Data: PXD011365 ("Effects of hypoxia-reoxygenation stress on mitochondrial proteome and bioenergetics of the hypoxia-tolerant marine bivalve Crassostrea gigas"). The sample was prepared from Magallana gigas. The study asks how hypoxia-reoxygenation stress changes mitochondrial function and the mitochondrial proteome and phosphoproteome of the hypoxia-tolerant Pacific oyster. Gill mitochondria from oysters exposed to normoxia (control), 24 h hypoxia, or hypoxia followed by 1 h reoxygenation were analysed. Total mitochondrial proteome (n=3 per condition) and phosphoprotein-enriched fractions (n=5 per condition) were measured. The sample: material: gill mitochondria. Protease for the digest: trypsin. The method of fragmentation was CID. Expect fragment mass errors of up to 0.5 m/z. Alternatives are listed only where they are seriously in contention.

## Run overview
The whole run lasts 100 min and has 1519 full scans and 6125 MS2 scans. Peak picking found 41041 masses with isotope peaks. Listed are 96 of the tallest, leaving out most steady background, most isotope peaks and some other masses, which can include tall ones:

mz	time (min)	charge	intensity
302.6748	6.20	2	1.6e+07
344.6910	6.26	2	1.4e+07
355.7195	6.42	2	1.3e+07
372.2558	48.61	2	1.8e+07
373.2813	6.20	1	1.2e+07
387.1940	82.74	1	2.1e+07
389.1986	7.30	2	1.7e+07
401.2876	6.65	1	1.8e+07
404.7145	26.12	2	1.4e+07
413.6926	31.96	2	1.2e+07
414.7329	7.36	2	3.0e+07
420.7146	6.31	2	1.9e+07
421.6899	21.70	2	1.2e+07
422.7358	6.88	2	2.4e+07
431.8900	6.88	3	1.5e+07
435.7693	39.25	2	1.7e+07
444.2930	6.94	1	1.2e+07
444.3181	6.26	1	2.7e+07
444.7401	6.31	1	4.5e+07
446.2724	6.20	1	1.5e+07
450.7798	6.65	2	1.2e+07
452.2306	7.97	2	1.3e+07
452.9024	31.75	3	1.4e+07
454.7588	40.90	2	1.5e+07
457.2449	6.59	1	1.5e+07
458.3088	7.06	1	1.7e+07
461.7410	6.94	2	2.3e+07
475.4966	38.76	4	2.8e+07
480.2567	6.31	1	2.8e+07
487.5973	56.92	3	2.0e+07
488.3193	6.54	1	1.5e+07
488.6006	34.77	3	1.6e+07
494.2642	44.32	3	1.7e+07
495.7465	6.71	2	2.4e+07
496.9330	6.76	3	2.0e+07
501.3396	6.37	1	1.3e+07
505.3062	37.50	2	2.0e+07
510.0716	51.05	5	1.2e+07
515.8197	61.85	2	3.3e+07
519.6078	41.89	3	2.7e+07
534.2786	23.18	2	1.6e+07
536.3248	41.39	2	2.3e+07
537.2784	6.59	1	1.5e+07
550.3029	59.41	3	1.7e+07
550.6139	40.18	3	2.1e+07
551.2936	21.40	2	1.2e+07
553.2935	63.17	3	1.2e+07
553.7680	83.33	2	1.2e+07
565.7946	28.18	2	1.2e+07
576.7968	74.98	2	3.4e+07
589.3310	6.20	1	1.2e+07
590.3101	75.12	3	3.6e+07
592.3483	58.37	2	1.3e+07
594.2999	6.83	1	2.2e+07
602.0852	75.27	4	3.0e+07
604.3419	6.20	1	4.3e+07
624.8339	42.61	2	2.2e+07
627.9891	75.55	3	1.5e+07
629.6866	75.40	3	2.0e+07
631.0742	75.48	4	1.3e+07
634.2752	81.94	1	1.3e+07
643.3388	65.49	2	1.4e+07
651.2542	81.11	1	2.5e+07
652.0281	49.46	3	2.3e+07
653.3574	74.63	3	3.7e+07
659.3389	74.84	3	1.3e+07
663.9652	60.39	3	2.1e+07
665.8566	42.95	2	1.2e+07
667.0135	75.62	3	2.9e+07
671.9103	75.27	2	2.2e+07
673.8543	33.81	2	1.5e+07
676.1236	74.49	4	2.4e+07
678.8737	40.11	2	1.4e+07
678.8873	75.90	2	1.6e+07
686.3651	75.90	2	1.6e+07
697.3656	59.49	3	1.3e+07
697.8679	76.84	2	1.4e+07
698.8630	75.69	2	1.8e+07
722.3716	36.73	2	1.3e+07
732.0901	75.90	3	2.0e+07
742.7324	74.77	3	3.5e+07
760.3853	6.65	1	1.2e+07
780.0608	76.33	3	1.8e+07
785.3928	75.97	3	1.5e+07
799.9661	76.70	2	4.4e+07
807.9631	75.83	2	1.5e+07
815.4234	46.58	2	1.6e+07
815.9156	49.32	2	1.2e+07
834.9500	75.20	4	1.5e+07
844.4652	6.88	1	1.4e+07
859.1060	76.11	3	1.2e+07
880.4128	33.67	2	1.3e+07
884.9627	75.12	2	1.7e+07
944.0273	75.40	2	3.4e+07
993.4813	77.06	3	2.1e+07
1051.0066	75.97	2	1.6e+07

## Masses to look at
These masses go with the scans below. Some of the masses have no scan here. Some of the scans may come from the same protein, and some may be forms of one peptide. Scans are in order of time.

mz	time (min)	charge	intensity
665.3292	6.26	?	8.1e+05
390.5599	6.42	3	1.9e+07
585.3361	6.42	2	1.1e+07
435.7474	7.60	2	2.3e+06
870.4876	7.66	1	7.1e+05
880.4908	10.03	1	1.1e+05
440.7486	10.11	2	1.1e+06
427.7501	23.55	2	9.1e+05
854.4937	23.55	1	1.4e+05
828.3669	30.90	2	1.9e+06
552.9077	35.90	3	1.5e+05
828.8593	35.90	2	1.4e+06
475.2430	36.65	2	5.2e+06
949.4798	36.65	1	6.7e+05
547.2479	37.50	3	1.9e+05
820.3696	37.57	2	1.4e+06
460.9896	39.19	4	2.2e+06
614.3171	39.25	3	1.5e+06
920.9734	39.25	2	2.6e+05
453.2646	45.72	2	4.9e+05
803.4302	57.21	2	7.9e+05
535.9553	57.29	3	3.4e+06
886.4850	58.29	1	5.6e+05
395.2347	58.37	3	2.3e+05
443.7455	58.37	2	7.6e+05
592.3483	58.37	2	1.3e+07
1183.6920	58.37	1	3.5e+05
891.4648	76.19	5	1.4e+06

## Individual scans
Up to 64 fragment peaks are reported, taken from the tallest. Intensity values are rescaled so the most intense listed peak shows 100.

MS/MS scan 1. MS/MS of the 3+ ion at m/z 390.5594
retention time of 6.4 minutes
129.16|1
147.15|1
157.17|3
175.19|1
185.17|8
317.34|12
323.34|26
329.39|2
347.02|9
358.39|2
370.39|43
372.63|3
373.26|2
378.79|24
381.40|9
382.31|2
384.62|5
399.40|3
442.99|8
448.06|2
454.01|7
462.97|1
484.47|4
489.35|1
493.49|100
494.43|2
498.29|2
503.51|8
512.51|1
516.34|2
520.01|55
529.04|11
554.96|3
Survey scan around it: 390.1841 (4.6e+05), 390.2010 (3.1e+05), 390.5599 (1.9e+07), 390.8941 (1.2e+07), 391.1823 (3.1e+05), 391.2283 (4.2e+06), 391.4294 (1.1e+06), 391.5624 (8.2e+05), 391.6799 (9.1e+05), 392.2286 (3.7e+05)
Explained peaks: y7²⁺ 399.40, y8²⁺ 442.99, y9²⁺ 493.49, y10²⁺ 529.04, b2 185.17, b4 373.26, y9-H2O³⁺ 323.34, y10-H2O²⁺ 520.01, b10-H2O²⁺ 503.51, a2 157.17, precursor-H2O³⁺ 384.62
Best hit: LATSSNPRPVK, 95%
Source protein: Trifunctional enzyme subunit alpha, mitochondrial (CGI_10023439, K1QSX8, Magallana gigas)

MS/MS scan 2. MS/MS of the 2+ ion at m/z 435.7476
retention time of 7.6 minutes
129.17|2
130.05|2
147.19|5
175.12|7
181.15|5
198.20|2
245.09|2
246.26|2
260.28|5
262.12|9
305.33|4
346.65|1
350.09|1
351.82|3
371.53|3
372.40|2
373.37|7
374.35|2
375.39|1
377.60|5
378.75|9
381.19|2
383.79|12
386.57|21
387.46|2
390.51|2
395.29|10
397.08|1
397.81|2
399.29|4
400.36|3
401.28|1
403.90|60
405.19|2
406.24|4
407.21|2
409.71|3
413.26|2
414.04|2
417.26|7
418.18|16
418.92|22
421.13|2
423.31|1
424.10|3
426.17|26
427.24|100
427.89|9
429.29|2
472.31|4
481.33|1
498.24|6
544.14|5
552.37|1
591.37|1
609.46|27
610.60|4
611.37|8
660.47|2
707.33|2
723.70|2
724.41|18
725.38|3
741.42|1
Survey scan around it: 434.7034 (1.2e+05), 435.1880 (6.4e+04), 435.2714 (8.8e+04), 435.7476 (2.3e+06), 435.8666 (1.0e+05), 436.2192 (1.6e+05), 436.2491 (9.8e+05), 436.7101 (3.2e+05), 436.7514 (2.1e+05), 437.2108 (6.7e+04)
Explained peaks: y1 147.19, y2 260.28, y3 373.37, y4 472.31, y5 609.46, y5²⁺ 305.33, y6²⁺ 378.75, b2 262.12, b3 399.29, b4 498.24, b5 611.37, b6 724.41, y1-H2O 129.17, b2-NH3 245.09, y3+i 374.35, y5+i 610.60, b6+i 725.38
Best hit: NM[+15.9949]HVLLK, 99%
Source protein: Trifunctional enzyme subunit alpha, mitochondrial (CGI_10023439, K1QSX8, Magallana gigas)

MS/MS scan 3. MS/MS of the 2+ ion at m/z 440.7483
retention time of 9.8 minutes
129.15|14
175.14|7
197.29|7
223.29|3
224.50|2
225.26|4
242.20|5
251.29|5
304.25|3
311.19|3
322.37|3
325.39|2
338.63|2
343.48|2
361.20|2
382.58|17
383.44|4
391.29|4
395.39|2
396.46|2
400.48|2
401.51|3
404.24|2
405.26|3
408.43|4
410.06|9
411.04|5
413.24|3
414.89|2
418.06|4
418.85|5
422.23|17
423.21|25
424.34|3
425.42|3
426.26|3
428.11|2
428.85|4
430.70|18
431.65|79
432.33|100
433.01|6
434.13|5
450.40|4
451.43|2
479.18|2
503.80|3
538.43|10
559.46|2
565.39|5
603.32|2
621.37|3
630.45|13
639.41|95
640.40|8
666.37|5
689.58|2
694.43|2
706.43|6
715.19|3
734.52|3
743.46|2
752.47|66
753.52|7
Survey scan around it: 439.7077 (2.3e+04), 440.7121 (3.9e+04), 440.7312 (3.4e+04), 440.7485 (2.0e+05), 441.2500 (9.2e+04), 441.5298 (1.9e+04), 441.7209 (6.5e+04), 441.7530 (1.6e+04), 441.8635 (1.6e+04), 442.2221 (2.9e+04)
Explained peaks: y1 175.14, y2 304.25, y4 538.43, y5 639.41, y6 752.47, b2 242.20, b6 706.43, y5-H2O 621.37, y6-H2O 734.52, b2-NH3 225.26, b5-H2O 559.46, precursor-H2O²⁺ 431.65, y5+i 640.40, y6+i 753.52
Best hit: KITSFER, 99%
Source protein: Trifunctional enzyme subunit alpha, mitochondrial (CGI_10023439, K1QSX8, Magallana gigas)

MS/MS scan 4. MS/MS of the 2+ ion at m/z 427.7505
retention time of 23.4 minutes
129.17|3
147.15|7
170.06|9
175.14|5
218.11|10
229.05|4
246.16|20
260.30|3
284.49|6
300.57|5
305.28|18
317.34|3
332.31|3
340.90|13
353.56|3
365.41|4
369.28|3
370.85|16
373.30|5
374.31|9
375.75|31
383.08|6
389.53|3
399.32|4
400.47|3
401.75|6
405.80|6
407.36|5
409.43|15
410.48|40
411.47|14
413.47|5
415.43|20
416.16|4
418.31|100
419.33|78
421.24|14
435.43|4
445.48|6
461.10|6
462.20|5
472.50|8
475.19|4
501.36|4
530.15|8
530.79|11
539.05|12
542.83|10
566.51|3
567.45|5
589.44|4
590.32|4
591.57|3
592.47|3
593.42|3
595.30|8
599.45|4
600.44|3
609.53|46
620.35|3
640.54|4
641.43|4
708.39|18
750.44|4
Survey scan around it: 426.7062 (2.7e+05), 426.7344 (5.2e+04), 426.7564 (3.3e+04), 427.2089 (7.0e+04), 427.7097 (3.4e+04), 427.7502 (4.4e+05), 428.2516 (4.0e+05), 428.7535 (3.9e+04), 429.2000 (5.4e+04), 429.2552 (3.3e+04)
Relative to scan 2, the neutral mass is about 15.99 Da lighter. Shared peaks include scan 2's y1, y2, y3, y4, y5 and y5²⁺. Moved by the same mass, divided by the ion's charge: scan 2's b2 to 246.16, b5 to 595.30, b6 to 708.39, y6²⁺ to 370.85.
Explained peaks: y1 147.15, y2 260.30, y3 373.30, y4 472.50, y5 609.53, y5²⁺ 305.28, y6²⁺ 370.85, b2 246.16, b5 595.30, b6 708.39, y1-H2O 129.17, y5-NH3 592.47, b2-NH3 229.05, a2 218.11, precursor-H2O²⁺ 418.31
Best hit: NMHVLLK, 98%
Source protein: Trifunctional enzyme subunit alpha, mitochondrial (CGI_10023439, K1QSX8, Magallana gigas)

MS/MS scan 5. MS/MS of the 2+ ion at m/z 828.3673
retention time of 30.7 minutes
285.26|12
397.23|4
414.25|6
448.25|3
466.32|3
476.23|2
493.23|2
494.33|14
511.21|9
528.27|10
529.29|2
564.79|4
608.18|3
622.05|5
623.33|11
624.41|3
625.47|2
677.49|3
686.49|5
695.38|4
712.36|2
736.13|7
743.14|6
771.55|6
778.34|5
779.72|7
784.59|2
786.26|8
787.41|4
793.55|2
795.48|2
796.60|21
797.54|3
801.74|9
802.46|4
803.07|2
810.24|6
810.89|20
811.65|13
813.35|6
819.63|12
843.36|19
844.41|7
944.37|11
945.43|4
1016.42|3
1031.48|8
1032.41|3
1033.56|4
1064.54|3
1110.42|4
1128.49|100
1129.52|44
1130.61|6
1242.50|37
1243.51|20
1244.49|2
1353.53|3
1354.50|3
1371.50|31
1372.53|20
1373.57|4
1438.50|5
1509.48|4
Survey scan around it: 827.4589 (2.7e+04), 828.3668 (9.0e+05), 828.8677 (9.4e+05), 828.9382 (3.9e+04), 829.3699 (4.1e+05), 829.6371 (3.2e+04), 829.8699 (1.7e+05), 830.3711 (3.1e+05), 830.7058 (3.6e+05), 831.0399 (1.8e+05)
Explained peaks: y4 494.33, y5 623.33, y6 786.26, y7 843.36, y8 944.37, y9 1031.48, y10 1128.49, y10²⁺ 564.79, y11 1242.50, y12 1371.50, y12²⁺ 686.49, b3 285.26, b4 414.25, b5 528.27, b7 712.36, b8 813.35, b10 1033.56, b13 1438.50, b14 1509.48, y4-H2O 476.23, y10-H2O 1110.42, y12-H2O 1353.53, b4-NH3 397.23, b5-NH3 511.21, b6-NH3 608.18, b7-NH3 695.38, b8-H2O 795.48, b10-NH3 1016.42, precursor-H2O²⁺ 819.63, b5+i 529.29, y5+i 624.41, y6+i 787.41, y7+i 844.41, y8+i 945.43, y9+i 1032.41, y10+i 1129.52, y11+i 1243.51, y12+i 1372.53
Best hit: NGIENPSTGYEM[+15.9949]EAK, 99%
Source protein: Trifunctional enzyme subunit alpha, mitochondrial (CGI_10023439, K1QSX8, Magallana gigas)

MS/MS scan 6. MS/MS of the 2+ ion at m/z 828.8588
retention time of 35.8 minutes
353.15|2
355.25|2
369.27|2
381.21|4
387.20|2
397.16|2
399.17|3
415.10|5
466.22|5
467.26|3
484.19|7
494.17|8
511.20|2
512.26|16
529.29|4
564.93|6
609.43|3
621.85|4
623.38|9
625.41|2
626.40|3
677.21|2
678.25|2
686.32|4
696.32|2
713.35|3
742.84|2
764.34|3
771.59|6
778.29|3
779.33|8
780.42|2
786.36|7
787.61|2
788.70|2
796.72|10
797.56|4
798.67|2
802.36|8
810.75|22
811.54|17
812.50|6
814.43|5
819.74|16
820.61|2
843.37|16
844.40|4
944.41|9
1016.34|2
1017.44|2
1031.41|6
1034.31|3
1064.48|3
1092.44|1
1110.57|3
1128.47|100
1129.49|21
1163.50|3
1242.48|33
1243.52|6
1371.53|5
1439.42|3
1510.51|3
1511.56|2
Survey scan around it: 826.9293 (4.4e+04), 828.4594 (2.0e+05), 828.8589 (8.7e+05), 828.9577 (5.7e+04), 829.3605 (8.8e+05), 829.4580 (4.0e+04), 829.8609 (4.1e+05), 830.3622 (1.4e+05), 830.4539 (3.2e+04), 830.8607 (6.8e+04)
Relative to scan 5, the neutral mass is about 0.98 Da heavier. Recurring here: that scan's y7, y8, y9, y10, y10²⁺, y11, y12 and y12²⁺.
Explained peaks: y4 494.17, y5 623.38, y6 786.36, y7 843.37, y8 944.41, y9 1031.41, y10 1128.47, y10²⁺ 564.93, y11 1242.48, y11²⁺ 621.85, y12 1371.53, y12²⁺ 686.32, y13²⁺ 742.84, b4 415.10, b5 529.29, b6 626.40, b7 713.35, b8 814.43, b10 1034.31, b11 1163.50, b13 1439.42, b14 1510.51, y10-H2O 1110.57, b4-H2O 397.16, b5-H2O 511.20, b5-NH3 512.26, b7-NH3 696.32, b10-H2O 1016.34, b10-NH3 1017.44, a4 387.20, precursor-H2O²⁺ 819.74, y7+i 844.40, y10+i 1129.49, y11+i 1243.52, b14+i 1511.56
Best hit: N[+0.9840]GIENPSTGYEM[+15.9949]EAK, 95%
Source protein: Trifunctional enzyme subunit alpha, mitochondrial (CGI_10023439, K1QSX8, Magallana gigas)

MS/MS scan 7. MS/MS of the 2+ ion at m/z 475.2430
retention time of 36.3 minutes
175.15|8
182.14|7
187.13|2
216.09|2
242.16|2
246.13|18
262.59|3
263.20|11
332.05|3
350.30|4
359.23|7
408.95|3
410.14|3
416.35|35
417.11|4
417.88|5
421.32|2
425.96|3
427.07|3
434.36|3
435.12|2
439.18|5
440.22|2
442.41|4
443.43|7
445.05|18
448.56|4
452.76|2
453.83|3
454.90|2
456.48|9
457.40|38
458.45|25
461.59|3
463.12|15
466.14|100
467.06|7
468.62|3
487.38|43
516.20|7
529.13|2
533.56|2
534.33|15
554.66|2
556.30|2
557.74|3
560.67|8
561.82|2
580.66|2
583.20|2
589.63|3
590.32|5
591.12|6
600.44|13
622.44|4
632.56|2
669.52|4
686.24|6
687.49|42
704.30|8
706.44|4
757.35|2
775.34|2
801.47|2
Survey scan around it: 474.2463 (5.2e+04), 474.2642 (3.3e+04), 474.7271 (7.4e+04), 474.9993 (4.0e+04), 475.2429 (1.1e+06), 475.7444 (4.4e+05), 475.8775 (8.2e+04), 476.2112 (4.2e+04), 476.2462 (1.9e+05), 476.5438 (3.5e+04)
Explained peaks: y1 175.15, y2 246.13, y3 359.23, y4 416.35, y5 487.38, y6 600.44, y7 687.49, b2 263.20, b4 463.12, b5 534.33, b7 704.30, b8 775.34, y7-H2O 669.52, b3-H2O 332.05, b4-H2O 445.05, b5-H2O 516.20, b8-H2O 757.35, precursor-H2O²⁺ 466.14
Best hit: DM[+15.9949]SLAGLAR, 99%
Source protein: Trifunctional enzyme subunit alpha, mitochondrial (CGI_10023439, K1QSX8, Magallana gigas)

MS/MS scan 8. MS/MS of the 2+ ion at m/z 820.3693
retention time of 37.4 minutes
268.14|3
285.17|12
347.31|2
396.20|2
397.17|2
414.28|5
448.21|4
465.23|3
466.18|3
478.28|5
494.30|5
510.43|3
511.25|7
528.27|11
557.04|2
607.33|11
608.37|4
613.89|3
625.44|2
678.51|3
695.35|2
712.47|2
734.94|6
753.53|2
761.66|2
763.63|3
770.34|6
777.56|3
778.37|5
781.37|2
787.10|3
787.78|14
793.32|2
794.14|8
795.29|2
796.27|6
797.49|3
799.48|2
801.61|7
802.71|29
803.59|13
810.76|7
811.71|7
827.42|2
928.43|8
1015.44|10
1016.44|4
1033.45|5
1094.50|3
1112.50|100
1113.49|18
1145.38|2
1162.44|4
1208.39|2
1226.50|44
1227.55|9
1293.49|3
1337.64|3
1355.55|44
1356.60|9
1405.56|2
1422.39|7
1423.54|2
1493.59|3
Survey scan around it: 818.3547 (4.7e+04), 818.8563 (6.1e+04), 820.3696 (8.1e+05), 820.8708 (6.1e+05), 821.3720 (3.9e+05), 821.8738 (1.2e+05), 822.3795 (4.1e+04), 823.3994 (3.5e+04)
Against scan 5, this peptide measures about 16.00 Da lighter. Shared peaks include that scan's b3, b5, b7 and b10. Shifted by that mass: scan 5's b14 to 1493.59, y4 to 478.28, y6 to 770.34, y7 to 827.42, y8 to 928.43.
Explained peaks: y3 347.31, y4 478.28, y6 770.34, y7 827.42, y8 928.43, y9 1015.44, y10 1112.50, y11 1226.50, y11²⁺ 613.89, y12 1355.55, y13²⁺ 734.94, b3 285.17, b5 528.27, b6 625.44, b7 712.47, b10 1033.45, b11 1162.44, b12 1293.49, b14 1493.59, y10-H2O 1094.50, y12-H2O 1337.64, b3-NH3 268.14, b4-H2O 396.20, b4-NH3 397.17, b5-NH3 511.25, b7-NH3 695.35, b8-NH3 796.27, b13-NH3 1405.56, y5 or b6-H2O 607.33, y10+i 1113.49, y11+i 1227.55, y12+i 1356.60
Best hit: NGIENPSTGYEMEAK, 99%
Source protein: Trifunctional enzyme subunit alpha, mitochondrial (CGI_10023439, K1QSX8, Magallana gigas)

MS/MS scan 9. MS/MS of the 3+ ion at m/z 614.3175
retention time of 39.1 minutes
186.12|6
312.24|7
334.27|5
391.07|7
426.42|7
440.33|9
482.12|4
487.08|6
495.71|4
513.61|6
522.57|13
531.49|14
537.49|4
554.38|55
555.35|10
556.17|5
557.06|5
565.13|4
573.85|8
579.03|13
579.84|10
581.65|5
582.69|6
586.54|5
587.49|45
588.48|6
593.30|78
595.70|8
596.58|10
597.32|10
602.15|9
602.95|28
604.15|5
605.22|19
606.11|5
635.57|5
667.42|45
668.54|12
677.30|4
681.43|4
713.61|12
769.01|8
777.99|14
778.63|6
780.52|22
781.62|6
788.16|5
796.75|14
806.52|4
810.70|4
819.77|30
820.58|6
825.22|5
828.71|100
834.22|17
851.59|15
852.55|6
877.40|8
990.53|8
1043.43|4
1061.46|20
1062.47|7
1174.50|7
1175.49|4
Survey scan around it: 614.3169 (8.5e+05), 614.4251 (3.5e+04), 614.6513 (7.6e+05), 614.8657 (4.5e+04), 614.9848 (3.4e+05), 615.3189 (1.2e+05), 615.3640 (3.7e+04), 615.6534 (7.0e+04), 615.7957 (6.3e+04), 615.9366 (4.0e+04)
Explained peaks: y2 312.24, y3 440.33, y4 554.38, y5 667.42, y5²⁺ 334.27, y6 780.52, y7 851.59, y7²⁺ 426.42, y12²⁺ 713.61, y13²⁺ 777.99, y14²⁺ 828.71, b2 186.12, b6 677.30, b7 806.52, b8 877.40, b9 990.53, b9²⁺ 495.71, b10 1061.46, b10²⁺ 531.49, b11 1174.50, b15²⁺ 834.22, y10-H2O²⁺ 573.85, b10-H2O²⁺ 522.57, b11-H2O²⁺ 579.03, y4+i 555.35, y5+i 668.54, y6+i 781.62, y7+i 852.55, b10+i 1062.47, b11+i 1175.49
Best hit: GKTENM[+15.9949]EALAILNQHR, 99%
Source protein: Trifunctional enzyme subunit alpha, mitochondrial (CGI_10023439, K1QSX8, Magallana gigas)

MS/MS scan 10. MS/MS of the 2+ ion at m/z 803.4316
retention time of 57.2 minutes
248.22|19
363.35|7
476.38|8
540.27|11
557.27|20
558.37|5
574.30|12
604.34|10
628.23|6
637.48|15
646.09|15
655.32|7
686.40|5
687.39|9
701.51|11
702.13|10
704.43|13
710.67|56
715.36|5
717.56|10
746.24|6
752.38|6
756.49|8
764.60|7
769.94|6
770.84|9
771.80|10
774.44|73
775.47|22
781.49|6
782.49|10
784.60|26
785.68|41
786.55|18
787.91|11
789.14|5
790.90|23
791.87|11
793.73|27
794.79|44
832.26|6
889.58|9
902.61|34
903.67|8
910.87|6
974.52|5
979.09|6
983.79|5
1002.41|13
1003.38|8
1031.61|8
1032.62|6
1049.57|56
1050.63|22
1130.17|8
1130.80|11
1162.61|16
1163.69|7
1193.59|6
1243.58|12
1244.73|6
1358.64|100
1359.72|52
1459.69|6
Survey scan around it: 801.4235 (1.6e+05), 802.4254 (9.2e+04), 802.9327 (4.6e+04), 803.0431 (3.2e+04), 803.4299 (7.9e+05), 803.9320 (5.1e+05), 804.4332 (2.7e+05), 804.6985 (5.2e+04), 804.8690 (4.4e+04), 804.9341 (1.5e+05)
Explained peaks: y2 248.22, y3 363.35, y4 476.38, y5 604.34, y6 717.56, y7 774.44, y8 902.61, y9 1049.57, y10 1162.61, y11²⁺ 646.09, y12²⁺ 710.67, b5 557.27, b6 704.43, b7 832.26, b8 889.58, b9 1002.41, b10 1130.80, b11 1243.58, b12 1358.64, b13 1459.69, y7-H2O 756.49, y9-H2O 1031.61, y12-H2O²⁺ 701.51, b5-NH3 540.27, b6-H2O 686.40, b6-NH3 687.39, a9 974.52, precursor-H2O²⁺ 794.79, b5+i 558.37, y7+i 775.47, y8+i 903.67, b9+i 1003.38, y9+i 1050.63, y10+i 1163.69, b11+i 1244.73, b12+i 1359.72
Best hit: GEEQIFKGLQLDTK, 99%
Source protein: Trifunctional enzyme subunit alpha, mitochondrial (CGI_10023439, K1QSX8, Magallana gigas)

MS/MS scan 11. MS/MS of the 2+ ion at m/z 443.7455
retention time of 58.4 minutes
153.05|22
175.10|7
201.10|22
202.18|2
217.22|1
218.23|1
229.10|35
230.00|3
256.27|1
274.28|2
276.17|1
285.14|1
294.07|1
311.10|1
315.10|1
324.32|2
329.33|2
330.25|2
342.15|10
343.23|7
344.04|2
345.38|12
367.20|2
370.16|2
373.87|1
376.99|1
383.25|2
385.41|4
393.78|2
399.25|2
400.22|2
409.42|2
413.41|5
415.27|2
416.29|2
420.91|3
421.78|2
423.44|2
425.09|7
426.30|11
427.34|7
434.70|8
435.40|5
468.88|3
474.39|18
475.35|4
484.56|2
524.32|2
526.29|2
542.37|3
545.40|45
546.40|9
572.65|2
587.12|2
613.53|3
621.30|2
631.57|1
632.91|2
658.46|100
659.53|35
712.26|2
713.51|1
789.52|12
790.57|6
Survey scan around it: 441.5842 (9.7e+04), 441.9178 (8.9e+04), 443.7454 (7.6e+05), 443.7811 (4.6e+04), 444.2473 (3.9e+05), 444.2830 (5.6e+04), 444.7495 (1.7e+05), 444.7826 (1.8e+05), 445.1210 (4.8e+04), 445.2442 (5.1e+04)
Explained peaks: y1 175.10, y2 274.28, y3 345.38, y4 474.39, y5 545.40, y6 658.46, y7 789.52, b2 229.10, b3 342.15, b4 413.41, b5 542.37, b6 613.53, b3-H2O 324.32, b5-H2O 524.32, a2 201.10, y4+i 475.35, y5+i 546.40, y6+i 659.53, y7+i 790.57
Best hit: PMLAEAVR, 99%
Source protein: Trifunctional enzyme subunit alpha, mitochondrial (CGI_10023439, K1QSX8, Magallana gigas)

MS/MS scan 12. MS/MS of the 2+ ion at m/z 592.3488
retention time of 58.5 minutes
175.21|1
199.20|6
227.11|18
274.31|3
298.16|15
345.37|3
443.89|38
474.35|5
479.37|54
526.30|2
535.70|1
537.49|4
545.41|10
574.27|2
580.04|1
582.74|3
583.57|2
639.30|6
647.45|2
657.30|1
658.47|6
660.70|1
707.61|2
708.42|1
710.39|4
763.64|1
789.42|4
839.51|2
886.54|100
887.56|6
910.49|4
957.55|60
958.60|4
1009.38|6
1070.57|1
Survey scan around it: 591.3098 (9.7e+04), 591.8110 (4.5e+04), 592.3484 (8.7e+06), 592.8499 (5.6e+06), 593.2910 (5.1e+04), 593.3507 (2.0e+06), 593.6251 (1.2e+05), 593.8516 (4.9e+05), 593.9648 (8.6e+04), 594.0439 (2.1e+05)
Compared with scan 11, this peptide measures about 297.21 Da heavier. The two peak together, so the shorter may have broken off the longer in the ion source. Recurring here: scan 11's y1, y2, y3, y4, y5, y6 and y7. Shifted by that mass: that scan's b2 to 526.30 (b5 here), b3 to 639.30 (b6 here), b4 to 710.39 (b7 here), b5 to 839.51 (b8 here), b6 to 910.49 (b9 here).
Explained peaks: y1 175.21, y2 274.31, y3 345.37, y4 474.35, y5 545.41, y6 658.47, y7 789.42, y8 886.54, y8²⁺ 443.89, y9 957.55, y9²⁺ 479.37, b2 227.11, b3 298.16, b5 526.30, b6 639.30, b7 710.39, b8 839.51, b9 910.49, b10 1009.38, a2 199.20, y8+i 887.56, y9+i 958.60
Best hit: ILAPMLAEAVR, 99%
Source protein: Trifunctional enzyme subunit alpha, mitochondrial (CGI_10023439, K1QSX8, Magallana gigas)

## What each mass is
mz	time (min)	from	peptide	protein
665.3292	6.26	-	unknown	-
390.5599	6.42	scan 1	LATSSNPRPVK	Trifunctional enzyme subunit alpha, mitochondrial (K1QSX8)
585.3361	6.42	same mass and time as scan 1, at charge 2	LATSSNPRPVK	Trifunctional enzyme subunit alpha, mitochondrial (K1QSX8)
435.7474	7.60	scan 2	NM[+15.9949]HVLLK	Trifunctional enzyme subunit alpha, mitochondrial (K1QSX8)
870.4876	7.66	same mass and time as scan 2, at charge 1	NM[+15.9949]HVLLK	Trifunctional enzyme subunit alpha, mitochondrial (K1QSX8)
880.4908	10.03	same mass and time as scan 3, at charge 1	KITSFER	Trifunctional enzyme subunit alpha, mitochondrial (K1QSX8)
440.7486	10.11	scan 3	KITSFER	Trifunctional enzyme subunit alpha, mitochondrial (K1QSX8)
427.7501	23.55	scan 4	NMHVLLK	Trifunctional enzyme subunit alpha, mitochondrial (K1QSX8)
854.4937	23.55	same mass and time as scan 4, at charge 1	NMHVLLK	Trifunctional enzyme subunit alpha, mitochondrial (K1QSX8)
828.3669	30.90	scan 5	NGIENPSTGYEM[+15.9949]EAK	Trifunctional enzyme subunit alpha, mitochondrial (K1QSX8)
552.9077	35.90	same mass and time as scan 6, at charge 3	N[+0.9840]GIENPSTGYEM[+15.9949]EAK	Trifunctional enzyme subunit alpha, mitochondrial (K1QSX8)
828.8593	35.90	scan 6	N[+0.9840]GIENPSTGYEM[+15.9949]EAK	Trifunctional enzyme subunit alpha, mitochondrial (K1QSX8)
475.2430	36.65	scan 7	DM[+15.9949]SLAGLAR	Trifunctional enzyme subunit alpha, mitochondrial (K1QSX8)
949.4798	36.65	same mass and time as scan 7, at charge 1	DM[+15.9949]SLAGLAR	Trifunctional enzyme subunit alpha, mitochondrial (K1QSX8)
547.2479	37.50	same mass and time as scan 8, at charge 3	NGIENPSTGYEMEAK	Trifunctional enzyme subunit alpha, mitochondrial (K1QSX8)
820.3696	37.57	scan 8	NGIENPSTGYEMEAK	Trifunctional enzyme subunit alpha, mitochondrial (K1QSX8)
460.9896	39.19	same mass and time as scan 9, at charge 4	GKTENM[+15.9949]EALAILNQHR	Trifunctional enzyme subunit alpha, mitochondrial (K1QSX8)
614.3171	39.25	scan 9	GKTENM[+15.9949]EALAILNQHR	Trifunctional enzyme subunit alpha, mitochondrial (K1QSX8)
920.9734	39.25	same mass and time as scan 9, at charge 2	GKTENM[+15.9949]EALAILNQHR	Trifunctional enzyme subunit alpha, mitochondrial (K1QSX8)
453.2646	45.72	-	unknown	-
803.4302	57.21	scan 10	GEEQIFKGLQLDTK	Trifunctional enzyme subunit alpha, mitochondrial (K1QSX8)
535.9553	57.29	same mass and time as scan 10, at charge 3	GEEQIFKGLQLDTK	Trifunctional enzyme subunit alpha, mitochondrial (K1QSX8)
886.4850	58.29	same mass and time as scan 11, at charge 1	PMLAEAVR	Trifunctional enzyme subunit alpha, mitochondrial (K1QSX8)
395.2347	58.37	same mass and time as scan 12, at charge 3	ILAPMLAEAVR	Trifunctional enzyme subunit alpha, mitochondrial (K1QSX8)
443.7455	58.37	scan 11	PMLAEAVR	Trifunctional enzyme subunit alpha, mitochondrial (K1QSX8)
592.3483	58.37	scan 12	ILAPMLAEAVR	Trifunctional enzyme subunit alpha, mitochondrial (K1QSX8)
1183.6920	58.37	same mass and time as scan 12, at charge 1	ILAPMLAEAVR	Trifunctional enzyme subunit alpha, mitochondrial (K1QSX8)
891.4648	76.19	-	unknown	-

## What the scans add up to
- Scans 1, 2, 3, 4, 5, 6, 7, 8, 9, 10, 11 and 12: 9 peptides of Trifunctional enzyme subunit alpha, mitochondrial (CGI_10023439, K1QSX8, Magallana gigas). These scans cover residues 1627-1637, 1687-1701, 1760-1789, 1792-1798, 1926-1936 and 2024-2039 of its 2143 residues.